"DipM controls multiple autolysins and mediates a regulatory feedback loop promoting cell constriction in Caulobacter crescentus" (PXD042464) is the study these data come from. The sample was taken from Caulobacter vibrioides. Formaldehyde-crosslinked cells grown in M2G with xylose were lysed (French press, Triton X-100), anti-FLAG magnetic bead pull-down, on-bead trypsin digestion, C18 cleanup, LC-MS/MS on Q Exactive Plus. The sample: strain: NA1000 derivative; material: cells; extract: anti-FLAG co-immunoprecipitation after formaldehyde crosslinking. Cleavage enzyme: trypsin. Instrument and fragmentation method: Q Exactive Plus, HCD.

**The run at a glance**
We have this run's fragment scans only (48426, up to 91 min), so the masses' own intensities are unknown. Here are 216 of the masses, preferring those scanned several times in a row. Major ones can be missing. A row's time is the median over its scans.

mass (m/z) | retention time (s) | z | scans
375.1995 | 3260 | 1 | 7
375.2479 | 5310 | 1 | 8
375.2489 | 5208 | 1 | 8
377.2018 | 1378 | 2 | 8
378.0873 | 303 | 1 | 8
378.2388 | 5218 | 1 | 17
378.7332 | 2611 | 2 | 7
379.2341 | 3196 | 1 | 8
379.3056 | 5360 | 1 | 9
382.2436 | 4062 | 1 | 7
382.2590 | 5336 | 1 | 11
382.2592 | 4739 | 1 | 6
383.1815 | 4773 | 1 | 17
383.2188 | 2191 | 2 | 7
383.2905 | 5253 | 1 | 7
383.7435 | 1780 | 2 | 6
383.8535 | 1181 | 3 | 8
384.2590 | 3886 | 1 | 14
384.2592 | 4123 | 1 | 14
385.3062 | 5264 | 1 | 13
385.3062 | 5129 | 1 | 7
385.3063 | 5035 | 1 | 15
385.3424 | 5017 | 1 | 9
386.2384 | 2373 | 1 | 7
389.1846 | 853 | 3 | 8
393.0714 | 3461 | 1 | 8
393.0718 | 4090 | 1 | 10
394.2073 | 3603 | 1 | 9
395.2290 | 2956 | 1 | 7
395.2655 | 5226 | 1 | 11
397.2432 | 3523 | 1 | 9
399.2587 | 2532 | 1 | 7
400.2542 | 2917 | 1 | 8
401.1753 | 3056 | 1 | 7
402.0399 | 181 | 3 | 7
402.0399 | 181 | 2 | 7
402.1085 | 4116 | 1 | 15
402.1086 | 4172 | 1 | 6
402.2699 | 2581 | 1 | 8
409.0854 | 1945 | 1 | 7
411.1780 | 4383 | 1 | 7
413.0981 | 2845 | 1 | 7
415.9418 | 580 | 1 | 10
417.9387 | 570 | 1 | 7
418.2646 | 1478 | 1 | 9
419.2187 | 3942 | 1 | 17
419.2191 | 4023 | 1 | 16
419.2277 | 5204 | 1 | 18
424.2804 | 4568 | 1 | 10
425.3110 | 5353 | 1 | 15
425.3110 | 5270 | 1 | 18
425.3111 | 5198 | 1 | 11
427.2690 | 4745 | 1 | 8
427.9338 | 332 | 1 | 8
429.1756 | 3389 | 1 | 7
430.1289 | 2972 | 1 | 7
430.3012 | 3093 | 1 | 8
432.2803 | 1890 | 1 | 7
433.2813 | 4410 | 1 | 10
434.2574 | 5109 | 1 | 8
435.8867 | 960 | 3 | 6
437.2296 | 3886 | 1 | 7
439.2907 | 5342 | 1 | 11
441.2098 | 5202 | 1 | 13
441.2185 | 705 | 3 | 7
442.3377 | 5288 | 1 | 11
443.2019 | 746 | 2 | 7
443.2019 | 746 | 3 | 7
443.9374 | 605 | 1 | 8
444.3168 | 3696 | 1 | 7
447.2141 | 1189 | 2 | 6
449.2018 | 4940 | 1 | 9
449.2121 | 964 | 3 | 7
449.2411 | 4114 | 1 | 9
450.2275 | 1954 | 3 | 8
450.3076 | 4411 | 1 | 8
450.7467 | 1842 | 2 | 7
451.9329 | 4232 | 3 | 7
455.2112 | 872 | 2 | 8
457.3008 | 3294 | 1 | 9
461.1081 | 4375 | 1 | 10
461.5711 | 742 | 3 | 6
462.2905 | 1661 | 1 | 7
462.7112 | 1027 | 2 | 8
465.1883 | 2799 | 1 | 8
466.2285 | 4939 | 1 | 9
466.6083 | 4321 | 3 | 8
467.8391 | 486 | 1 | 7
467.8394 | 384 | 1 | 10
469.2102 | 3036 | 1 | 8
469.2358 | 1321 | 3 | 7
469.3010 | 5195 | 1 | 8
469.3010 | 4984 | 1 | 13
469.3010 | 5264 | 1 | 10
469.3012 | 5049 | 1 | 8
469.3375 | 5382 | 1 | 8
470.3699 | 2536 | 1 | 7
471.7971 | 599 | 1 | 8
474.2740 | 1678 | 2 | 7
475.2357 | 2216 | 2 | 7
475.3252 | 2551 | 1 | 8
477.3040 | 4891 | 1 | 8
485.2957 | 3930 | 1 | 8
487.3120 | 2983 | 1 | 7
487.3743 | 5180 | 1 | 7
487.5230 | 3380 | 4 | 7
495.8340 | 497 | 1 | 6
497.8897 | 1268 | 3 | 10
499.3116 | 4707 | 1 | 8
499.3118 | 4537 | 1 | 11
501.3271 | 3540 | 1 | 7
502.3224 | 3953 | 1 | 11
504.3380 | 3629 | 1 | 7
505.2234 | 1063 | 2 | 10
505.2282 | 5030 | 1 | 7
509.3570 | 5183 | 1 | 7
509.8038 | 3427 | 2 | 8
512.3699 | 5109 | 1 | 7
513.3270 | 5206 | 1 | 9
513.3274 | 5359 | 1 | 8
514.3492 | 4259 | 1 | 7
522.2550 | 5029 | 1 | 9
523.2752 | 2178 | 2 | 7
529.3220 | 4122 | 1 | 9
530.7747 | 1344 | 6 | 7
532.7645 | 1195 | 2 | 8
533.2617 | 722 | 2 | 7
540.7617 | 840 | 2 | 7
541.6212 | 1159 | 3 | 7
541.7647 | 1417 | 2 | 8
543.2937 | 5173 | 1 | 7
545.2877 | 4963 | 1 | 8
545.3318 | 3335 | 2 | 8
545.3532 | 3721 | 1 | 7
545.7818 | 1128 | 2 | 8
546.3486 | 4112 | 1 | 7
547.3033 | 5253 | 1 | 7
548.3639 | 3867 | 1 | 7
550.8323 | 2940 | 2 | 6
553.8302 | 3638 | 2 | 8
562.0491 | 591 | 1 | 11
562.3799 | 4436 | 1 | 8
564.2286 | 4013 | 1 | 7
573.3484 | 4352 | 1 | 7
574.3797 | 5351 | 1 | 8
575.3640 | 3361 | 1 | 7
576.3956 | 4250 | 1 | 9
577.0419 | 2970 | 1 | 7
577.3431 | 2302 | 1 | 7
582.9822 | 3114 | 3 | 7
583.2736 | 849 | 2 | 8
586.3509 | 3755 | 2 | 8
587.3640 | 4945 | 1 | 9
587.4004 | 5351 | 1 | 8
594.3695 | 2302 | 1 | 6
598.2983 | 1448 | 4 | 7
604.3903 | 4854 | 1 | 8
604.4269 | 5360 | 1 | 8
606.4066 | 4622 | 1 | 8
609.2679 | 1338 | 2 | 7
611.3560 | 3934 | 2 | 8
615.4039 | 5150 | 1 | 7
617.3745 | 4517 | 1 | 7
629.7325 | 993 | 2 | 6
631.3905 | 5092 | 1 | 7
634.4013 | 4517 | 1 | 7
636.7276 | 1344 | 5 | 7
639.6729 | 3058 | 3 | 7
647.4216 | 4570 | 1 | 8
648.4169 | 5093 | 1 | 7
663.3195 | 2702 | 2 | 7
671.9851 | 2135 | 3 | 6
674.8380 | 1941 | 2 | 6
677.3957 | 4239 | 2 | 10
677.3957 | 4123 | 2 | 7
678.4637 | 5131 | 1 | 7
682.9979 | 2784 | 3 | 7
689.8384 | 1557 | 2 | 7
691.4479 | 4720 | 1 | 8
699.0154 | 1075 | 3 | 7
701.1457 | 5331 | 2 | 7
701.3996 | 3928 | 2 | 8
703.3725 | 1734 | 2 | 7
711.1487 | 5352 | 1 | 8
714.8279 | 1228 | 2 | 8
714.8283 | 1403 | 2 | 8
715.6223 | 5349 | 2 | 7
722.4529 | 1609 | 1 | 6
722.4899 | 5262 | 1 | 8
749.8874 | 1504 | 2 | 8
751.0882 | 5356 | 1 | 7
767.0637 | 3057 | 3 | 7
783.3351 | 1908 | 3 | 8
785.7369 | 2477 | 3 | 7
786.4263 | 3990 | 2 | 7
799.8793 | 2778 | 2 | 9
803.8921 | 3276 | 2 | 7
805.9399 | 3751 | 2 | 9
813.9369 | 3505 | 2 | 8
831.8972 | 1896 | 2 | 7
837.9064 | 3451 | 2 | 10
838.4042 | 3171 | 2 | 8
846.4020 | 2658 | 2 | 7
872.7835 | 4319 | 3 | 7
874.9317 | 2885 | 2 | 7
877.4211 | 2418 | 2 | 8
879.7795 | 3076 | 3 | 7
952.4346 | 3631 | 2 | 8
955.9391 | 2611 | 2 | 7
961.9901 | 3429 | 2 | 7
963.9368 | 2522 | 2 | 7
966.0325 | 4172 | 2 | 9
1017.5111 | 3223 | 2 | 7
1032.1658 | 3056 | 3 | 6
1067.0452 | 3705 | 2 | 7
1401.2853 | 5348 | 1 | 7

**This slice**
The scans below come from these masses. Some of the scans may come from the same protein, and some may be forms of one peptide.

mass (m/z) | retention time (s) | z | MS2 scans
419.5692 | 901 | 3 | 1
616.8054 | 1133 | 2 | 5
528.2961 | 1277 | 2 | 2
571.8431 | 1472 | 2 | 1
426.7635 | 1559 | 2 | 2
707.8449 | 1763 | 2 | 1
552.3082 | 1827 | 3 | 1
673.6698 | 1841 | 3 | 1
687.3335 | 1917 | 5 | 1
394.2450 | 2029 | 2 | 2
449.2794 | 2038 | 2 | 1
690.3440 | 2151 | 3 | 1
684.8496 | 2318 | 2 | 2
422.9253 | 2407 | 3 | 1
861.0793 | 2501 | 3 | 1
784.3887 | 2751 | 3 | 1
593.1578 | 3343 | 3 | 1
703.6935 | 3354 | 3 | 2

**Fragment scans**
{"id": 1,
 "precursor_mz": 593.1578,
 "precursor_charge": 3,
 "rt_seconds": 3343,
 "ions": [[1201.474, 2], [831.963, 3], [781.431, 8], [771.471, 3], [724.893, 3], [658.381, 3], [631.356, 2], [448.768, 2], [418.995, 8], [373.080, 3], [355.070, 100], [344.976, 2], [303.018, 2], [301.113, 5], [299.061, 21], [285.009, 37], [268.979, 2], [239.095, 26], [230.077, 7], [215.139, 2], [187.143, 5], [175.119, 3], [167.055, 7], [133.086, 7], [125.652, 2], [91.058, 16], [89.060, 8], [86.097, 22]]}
Plausible peptides: no reliable match

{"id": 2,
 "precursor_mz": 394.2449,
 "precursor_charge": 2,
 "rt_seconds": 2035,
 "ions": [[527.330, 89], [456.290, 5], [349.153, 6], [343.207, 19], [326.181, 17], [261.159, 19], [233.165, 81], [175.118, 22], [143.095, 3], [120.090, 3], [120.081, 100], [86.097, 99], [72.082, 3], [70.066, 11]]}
Plausible peptides: {"FIALPAR": "high"}
From: Bacterial ceramide synthase (bcerS, A0A0H3C8X0)
Identified fragments: P immonium 70.066 | L/I immonium 86.097 | F immonium 120.081 | y1 175.118 | a2 233.165 | b2 261.159 | y3-17 326.181 | y3 343.207 | y4 456.290 | y5 527.330

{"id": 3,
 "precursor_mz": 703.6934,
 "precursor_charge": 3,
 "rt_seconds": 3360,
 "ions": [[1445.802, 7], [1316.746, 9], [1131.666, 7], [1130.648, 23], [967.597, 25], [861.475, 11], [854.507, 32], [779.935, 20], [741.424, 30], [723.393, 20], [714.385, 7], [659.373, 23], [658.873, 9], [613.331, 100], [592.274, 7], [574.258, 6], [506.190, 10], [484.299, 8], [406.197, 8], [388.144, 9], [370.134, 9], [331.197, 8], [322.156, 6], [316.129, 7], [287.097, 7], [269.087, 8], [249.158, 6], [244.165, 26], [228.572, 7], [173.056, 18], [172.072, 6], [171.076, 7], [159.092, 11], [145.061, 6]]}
Plausible peptides: none found

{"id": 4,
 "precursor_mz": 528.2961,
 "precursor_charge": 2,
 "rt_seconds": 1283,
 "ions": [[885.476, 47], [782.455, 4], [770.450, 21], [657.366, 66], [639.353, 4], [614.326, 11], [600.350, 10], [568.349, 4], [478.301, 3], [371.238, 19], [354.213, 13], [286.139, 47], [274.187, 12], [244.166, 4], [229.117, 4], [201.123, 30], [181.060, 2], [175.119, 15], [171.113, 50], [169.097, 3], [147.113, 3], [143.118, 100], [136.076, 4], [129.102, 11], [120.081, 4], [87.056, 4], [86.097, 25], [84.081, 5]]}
Plausible peptides: {"AVDIGTQPVR": "high"}
From: Uncharacterized protein (CCNA_03889, A0A0H3ICS0)
Identified fragments: L/I immonium 86.097 | a2 143.118 | b2 171.113 | y1 175.119 | internal-DI-28 201.123 | internal-DI 229.117 | y2 274.187 | b3 286.139 | y3-17 354.213 | y3 371.238 | y5 600.350 | y6-18 639.353 | y6 657.366 | y7 770.450 | y8 885.476

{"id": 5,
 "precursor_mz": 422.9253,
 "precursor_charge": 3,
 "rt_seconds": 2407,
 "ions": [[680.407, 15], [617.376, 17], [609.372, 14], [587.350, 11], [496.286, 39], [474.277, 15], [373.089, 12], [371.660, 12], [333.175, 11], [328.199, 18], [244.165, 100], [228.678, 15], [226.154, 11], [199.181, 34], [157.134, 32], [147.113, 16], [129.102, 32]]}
Plausible peptides: {"KAAGPALALMVPK": "high"}
From: DUF2987 domain-containing protein (CCNA_02338, A0A0H3C8T8)
Identified fragments: y1-18 129.102 | y1 147.113 | y2-18 226.154 | y2 244.165 | b4 328.199 | y4 474.277 | b6 496.286 | b7 609.372 | b8 680.407

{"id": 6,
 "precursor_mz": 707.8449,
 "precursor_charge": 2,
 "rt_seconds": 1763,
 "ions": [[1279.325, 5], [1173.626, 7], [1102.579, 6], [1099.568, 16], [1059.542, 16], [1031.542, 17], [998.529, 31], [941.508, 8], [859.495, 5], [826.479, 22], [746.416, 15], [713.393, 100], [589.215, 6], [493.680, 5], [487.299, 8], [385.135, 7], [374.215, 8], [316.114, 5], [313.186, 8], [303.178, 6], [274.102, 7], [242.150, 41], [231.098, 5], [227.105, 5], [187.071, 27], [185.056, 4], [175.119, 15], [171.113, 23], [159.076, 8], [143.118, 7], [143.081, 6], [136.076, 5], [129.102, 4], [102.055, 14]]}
Plausible peptides: {"ADETGDIPEIAQR": "high"}
From: Bacterial ceramide synthase (bcerS, A0A0H3C8X0)
Identified fragments: E immonium 102.055 | a2 159.076 | y1 175.119 | b2 187.071 | internal-PE 227.105 | internal-ET 231.098 | internal-TGD 274.102 | y2 303.178 | internal-IAQ 313.186 | b3 316.114 | y3 374.215 | y4 487.299 | b6 589.215 | y6 713.393 | y7 826.479 | y8 941.508 | y9 998.529 | y10 1099.568

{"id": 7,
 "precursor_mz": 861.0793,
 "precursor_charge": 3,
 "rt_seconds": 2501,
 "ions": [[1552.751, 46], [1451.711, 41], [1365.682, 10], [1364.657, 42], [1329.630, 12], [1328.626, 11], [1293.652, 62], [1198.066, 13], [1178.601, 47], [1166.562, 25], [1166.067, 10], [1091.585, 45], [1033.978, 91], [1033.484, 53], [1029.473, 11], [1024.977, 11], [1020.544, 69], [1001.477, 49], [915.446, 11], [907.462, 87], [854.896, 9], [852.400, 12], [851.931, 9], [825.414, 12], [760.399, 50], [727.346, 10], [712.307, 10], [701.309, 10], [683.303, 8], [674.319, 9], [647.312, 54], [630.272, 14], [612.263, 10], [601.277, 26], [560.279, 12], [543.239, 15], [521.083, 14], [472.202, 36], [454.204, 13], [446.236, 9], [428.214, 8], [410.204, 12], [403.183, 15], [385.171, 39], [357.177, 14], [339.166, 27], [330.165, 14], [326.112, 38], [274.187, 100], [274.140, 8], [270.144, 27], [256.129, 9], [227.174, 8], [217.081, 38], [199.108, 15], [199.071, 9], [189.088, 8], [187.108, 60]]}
Plausible peptides: {"SVSELPIM[Oxidation]HQDWLNGKEFKC[Trioxidation]R": "medium", "SVSELP[Oxidation]IMHQDWLNGKEFKC[Trioxidation]R": "very low"}
The peaks do not settle the modification site.
Identified fragments for the leading candidate: b2 187.108 | b3-18 256.129 | b3 274.140 | y2 326.112 | internal-SEL 330.165 | b4-18 385.171 | b4 403.183 | y3 454.204 | y4 601.277 | y5-18 712.307 | y13^2 854.896 | y7 915.446 | y16-17^2 1024.977 | y8 1029.473 | y16^2 1033.484 | y16^2+i 1033.978 | y19-64^2 1166.067 | y19-64^2+i 1166.562 | y19^2 1198.066 | b13 1552.751

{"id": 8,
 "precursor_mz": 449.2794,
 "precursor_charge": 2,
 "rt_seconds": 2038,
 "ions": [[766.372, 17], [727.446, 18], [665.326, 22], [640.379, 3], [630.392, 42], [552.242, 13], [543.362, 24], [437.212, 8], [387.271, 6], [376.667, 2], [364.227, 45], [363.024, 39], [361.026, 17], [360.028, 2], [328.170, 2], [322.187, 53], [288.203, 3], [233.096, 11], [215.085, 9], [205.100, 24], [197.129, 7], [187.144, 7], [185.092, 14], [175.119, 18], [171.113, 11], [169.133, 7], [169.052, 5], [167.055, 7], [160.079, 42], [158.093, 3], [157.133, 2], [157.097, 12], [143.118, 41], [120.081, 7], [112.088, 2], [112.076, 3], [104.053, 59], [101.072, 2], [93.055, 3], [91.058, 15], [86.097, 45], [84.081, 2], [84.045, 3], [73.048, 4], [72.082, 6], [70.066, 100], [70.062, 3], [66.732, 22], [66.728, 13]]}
Plausible peptides: {"GLPSGVVLR": "high"}
From: Bacterial ceramide synthase (bcerS, A0A0H3C8X0)
Identified fragments: P immonium 70.066 | V immonium 72.082 | L/I immonium 86.097 | R-17 immonium 112.088 | a2 143.118 | internal-GV 157.097 | y1-17 158.093 | b2 171.113 | y1 175.119 | internal-PS 185.092 | y2 288.203 | y7^2 364.227 | y3 387.271 | y5 543.362 | y6 630.392 | y7 727.446

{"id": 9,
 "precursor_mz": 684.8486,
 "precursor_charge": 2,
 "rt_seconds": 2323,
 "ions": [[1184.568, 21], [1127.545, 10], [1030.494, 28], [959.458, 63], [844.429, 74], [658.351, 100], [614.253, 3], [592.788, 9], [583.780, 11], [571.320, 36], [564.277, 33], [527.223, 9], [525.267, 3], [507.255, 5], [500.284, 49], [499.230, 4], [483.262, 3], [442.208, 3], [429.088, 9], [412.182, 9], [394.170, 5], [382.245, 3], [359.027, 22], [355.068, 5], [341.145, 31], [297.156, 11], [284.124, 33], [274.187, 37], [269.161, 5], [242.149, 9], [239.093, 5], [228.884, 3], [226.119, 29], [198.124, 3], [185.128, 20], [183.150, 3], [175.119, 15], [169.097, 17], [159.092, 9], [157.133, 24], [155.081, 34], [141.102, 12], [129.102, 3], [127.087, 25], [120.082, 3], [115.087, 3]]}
Plausible peptides: {"LAGPADWSAPEVR": "high"}
From: Thiol:disulfide interchange protein tlpA (CCNA_02293, A0A0H3CAB2)
Identified fragments: internal-GP-28 127.087 | internal-PA-28 141.102 | internal-GP 155.081 | a2 157.133 | W immonium 159.092 | internal-PA 169.097 | y1 175.119 | b2 185.128 | internal-AGP 226.119 | b3 242.149 | y2 274.187 | internal-PAD 284.124 | internal-AGPA 297.156 | internal-GPAD 341.145 | internal-WSAP 442.208 | y4 500.284 | b6-18 507.255 | b6 525.267 | y10^2 564.277 | y5 571.320 | y11-18^2 583.780 | y11^2 592.788 | y6 658.351 | y7 844.429 | y8 959.458 | y9 1030.494 | y10 1127.545 | y11 1184.568

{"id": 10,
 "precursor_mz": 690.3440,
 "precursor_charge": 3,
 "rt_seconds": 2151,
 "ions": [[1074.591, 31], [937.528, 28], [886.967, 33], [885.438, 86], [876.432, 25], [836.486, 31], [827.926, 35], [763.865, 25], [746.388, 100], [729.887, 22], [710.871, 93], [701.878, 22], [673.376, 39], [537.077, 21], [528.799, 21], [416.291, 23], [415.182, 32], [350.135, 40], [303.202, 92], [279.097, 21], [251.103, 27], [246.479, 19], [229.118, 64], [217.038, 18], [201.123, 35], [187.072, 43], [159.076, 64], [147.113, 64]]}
Plausible peptides: not identified

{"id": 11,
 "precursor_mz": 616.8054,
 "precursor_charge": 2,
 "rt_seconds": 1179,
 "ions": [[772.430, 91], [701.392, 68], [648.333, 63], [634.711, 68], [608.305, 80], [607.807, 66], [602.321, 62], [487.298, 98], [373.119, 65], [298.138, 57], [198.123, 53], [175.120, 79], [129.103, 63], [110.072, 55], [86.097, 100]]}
Plausible peptides: {"QM[Oxidation]NAAVDAGLAR": "fairly high"}
From: Uncharacterized protein (CCNA_03889, A0A0H3ICS0)
Identified fragments: L/I immonium 86.097 | y1 175.120 | b3-17 373.119 | y5 487.298 | y6 602.321 | y7 701.392 | y8 772.430

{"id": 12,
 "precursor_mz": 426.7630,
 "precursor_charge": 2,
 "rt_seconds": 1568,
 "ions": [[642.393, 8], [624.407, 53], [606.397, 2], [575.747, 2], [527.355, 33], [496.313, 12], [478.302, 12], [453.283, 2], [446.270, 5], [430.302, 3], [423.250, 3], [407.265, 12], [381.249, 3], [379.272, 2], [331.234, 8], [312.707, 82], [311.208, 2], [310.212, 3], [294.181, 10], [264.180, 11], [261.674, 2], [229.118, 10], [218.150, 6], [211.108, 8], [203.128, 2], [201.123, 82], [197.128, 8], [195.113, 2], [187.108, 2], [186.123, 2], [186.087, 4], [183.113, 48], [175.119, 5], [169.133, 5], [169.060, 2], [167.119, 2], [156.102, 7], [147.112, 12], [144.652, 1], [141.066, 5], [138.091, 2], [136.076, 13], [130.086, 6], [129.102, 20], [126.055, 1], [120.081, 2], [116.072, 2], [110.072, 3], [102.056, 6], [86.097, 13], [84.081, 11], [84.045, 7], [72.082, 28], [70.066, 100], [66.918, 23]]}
Plausible peptides: {"EVPPVLAK": "high"}
From: Uncharacterized protein (CCNA_03889, A0A0H3ICS0)
Identified fragments: P immonium 70.066 | V immonium 72.082 | E-18 immonium 84.045 | K-17 immonium 84.081 | L/I immonium 86.097 | a1 102.056 | y1-18 129.102 | y1-17 130.086 | y1 147.112 | internal-PP-28 167.119 | internal-VP-28 169.133 | internal-PP 195.113 | internal-VP 197.128 | a2 201.123 | b2-18 211.108 | y2 218.150 | b2 229.118 | y5^2 264.180 | internal-VPP 294.181 | internal-PVL 310.212 | y6^2 312.707 | y3 331.234 | internal-PVLA 381.249 | internal-PPVL 407.265 | y4 430.302 | internal-PPVLA 478.302 | y5 527.355 | y6 624.407

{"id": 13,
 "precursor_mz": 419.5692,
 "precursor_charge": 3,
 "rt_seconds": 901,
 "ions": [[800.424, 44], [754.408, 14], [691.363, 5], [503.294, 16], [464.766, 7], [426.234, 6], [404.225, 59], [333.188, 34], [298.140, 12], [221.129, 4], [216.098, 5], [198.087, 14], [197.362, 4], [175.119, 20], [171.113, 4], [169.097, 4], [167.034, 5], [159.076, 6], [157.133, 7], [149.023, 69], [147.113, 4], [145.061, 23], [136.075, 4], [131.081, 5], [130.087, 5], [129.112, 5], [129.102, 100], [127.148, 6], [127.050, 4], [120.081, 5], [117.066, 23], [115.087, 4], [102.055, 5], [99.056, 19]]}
Plausible peptides: {"GSAIKPAEVASAR": "high"}
From: Cytochrome c oxidase polypeptide II (CCNA_01144, A0A0H3C5Q4)
Identified fragments: E immonium 102.055 | a2 117.066 | b2-18 127.050 | R immonium 129.112 | internal-SA-28 131.081 | b2 145.061 | internal-SA 159.076 | internal-PA 169.097 | internal-VA 171.113 | y1 175.119 | b3-18 198.087 | b3 216.098 | internal-PAE 298.140 | y3 333.188 | y4 404.225 | internal-KPAE 426.234 | y9^2 464.766 | y5 503.294 | b8 754.408 | y8 800.424

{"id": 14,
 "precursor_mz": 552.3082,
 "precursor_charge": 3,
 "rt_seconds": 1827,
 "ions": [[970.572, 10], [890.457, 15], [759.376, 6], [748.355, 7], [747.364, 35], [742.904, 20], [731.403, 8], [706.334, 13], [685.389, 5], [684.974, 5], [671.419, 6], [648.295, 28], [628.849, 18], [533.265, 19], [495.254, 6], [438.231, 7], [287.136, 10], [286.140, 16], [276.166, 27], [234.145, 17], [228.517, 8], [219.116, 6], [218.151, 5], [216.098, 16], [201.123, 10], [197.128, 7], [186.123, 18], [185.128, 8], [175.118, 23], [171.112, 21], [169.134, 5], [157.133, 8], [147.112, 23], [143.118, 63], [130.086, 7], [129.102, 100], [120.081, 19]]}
Against scan 4, this peptide measures about 599.33 Da heavier. Shared peaks include that scan's b2 and b3. Shifted by that mass: scan 4's y3 to 970.572 (y9 here).
Plausible peptides: {"AVDIGTQPVRDVGLSK": "fairly high"}
From: Uncharacterized protein (CCNA_03889, A0A0H3ICS0)
Identified fragments: y1-18 129.102 | y1-17 130.086 | a2 143.118 | y1 147.112 | b2 171.112 | y2 234.145 | b3 286.140 | internal-GTQ 287.136 | b5-18 438.231 | y12^2 628.849 | y13^2 685.389 | y14^2 742.904 | y9 970.572

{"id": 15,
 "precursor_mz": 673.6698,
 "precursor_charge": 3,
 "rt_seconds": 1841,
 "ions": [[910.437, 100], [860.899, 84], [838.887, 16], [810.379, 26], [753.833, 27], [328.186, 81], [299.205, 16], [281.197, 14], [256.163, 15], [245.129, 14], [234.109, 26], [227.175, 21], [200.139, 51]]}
Plausible peptides: {"AKVTIYTRPFC[Carbamidomethyl]PYC[Carbamidomethyl]SR": "fairly high"}
From: Glutaredoxin (CCNA_00872, A0A0H3C4T7)
Identified fragments: b2 200.139 | y2-17 245.129 | b3-18 281.197 | b3 299.205 | y11^2 753.833 | y12^2 810.379 | y13^2 860.899 | y14^2 910.437

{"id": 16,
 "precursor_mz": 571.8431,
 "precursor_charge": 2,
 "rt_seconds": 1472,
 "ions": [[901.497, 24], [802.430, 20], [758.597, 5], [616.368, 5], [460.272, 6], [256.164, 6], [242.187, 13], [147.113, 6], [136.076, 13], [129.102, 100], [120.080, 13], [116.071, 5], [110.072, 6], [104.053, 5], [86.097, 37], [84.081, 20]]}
Plausible peptides: {"LKVADGVLAEK": "high"}
From: carbonic anhydrase (CCNA_03687, A0A0H3CE14)
Identified fragments: K-17 immonium 84.081 | L/I immonium 86.097 | y1-18 129.102 | y1 147.113 | b2 242.187 | y4 460.272 | y6 616.368 | y8 802.430 | y9 901.497

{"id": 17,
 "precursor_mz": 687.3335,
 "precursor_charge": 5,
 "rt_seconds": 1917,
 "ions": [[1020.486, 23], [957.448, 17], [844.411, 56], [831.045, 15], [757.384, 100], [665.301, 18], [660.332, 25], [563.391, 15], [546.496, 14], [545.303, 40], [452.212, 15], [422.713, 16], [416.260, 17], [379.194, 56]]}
Plausible peptides: {"AMASVKPMEPDPAHAPEAHAPPQEVSPDEALGR": "low"}
From: carbonic anhydrase (CCNA_03687, A0A0H3CE14), if the peptide is right
Identified fragments: y7^2 379.194 | y4 416.260 | y8^2 422.713 | internal-PPQE 452.212 | y5 545.303 | y6 660.332 | y7 757.384 | y8 844.411

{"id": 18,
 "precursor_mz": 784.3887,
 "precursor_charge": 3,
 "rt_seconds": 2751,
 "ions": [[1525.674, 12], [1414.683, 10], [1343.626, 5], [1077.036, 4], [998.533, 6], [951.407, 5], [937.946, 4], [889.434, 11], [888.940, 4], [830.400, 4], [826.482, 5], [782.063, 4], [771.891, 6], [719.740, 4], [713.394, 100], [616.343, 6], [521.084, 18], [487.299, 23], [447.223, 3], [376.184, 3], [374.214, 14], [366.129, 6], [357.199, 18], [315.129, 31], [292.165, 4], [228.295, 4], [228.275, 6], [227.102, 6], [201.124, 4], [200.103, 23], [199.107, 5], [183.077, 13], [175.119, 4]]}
Relative to scan 6, this peptide measures about 936.47 Da heavier. Shared peaks include scan 6's y1, y3, y4, y6, y7 and y9. Shifted by that mass: that scan's b6 to 1525.674 (b14 here).
Plausible peptides: {"AQDLFAYKADETGDIPEIAQR": "high"}
From: Bacterial ceramide synthase (bcerS, A0A0H3C8X0)
Identified fragments: y1 175.119 | b2-17 183.077 | internal-PE-28 199.107 | b2 200.103 | internal-PE 227.102 | internal-YK 292.165 | b3 315.129 | y6^2 357.199 | y3 374.214 | internal-DLF 376.184 | internal-DLFA 447.223 | y4 487.299 | y5 616.343 | y6 713.394 | y14^2 771.891 | y7 826.482 | y16^2 888.940 | y9 998.533 | y12 1343.626 | y13 1414.683 | b14 1525.674

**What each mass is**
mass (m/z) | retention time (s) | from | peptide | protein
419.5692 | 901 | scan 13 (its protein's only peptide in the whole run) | GSAIKPAEVASAR | Cytochrome c oxidase polypeptide II (A0A0H3C5Q4) (rests on one peptide)
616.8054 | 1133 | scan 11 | QM[Oxidation]NAAVDAGLAR | Uncharacterized protein (A0A0H3ICS0)
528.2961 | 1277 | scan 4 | AVDIGTQPVR | Uncharacterized protein (A0A0H3ICS0)
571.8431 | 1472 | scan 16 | LKVADGVLAEK | carbonic anhydrase (A0A0H3CE14)
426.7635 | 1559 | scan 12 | EVPPVLAK | Uncharacterized protein (A0A0H3ICS0)
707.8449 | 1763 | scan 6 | ADETGDIPEIAQR | bcerS
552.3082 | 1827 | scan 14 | AVDIGTQPVRDVGLSK | Uncharacterized protein (A0A0H3ICS0)
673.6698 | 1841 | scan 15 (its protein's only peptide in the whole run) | AKVTIYTRPFC[Carbamidomethyl]PYC[Carbamidomethyl]SR | Glutaredoxin (A0A0H3C4T7) (rests on one peptide)
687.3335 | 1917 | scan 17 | AMASVKPMEPDPAHAPEAHAPPQEVSPDEALGR (uncertain) | carbonic anhydrase (A0A0H3CE14), if the peptide is right
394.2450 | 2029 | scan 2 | FIALPAR | bcerS
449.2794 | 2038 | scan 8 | GLPSGVVLR | bcerS
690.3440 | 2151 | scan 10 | unknown | -
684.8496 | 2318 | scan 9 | LAGPADWSAPEVR | Thiol:disulfide interchange protein tlpA (A0A0H3CAB2)
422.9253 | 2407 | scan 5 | KAAGPALALMVPK | DUF2987 domain-containing protein (A0A0H3C8T8)
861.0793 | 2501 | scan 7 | SVSELPIM[Oxidation]HQDWLNGKEFKC[Trioxidation]R (site uncertain) | -
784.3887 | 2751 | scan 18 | AQDLFAYKADETGDIPEIAQR | bcerS
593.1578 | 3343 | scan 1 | unknown | -
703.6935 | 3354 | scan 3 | unknown | -

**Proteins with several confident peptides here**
- Scans 2, 6, 8 and 18: 4 peptides of Bacterial ceramide synthase (bcerS, A0A0H3C8X0). These scans cover residues 24-30, 175-195 and 200-208 of its 384 residues.
- Scans 4, 11, 12 and 14: 4 peptides of Uncharacterized protein (CCNA_03889, A0A0H3ICS0). These scans cover residues 44-59, 61-68 and 145-156 of its 173 residues.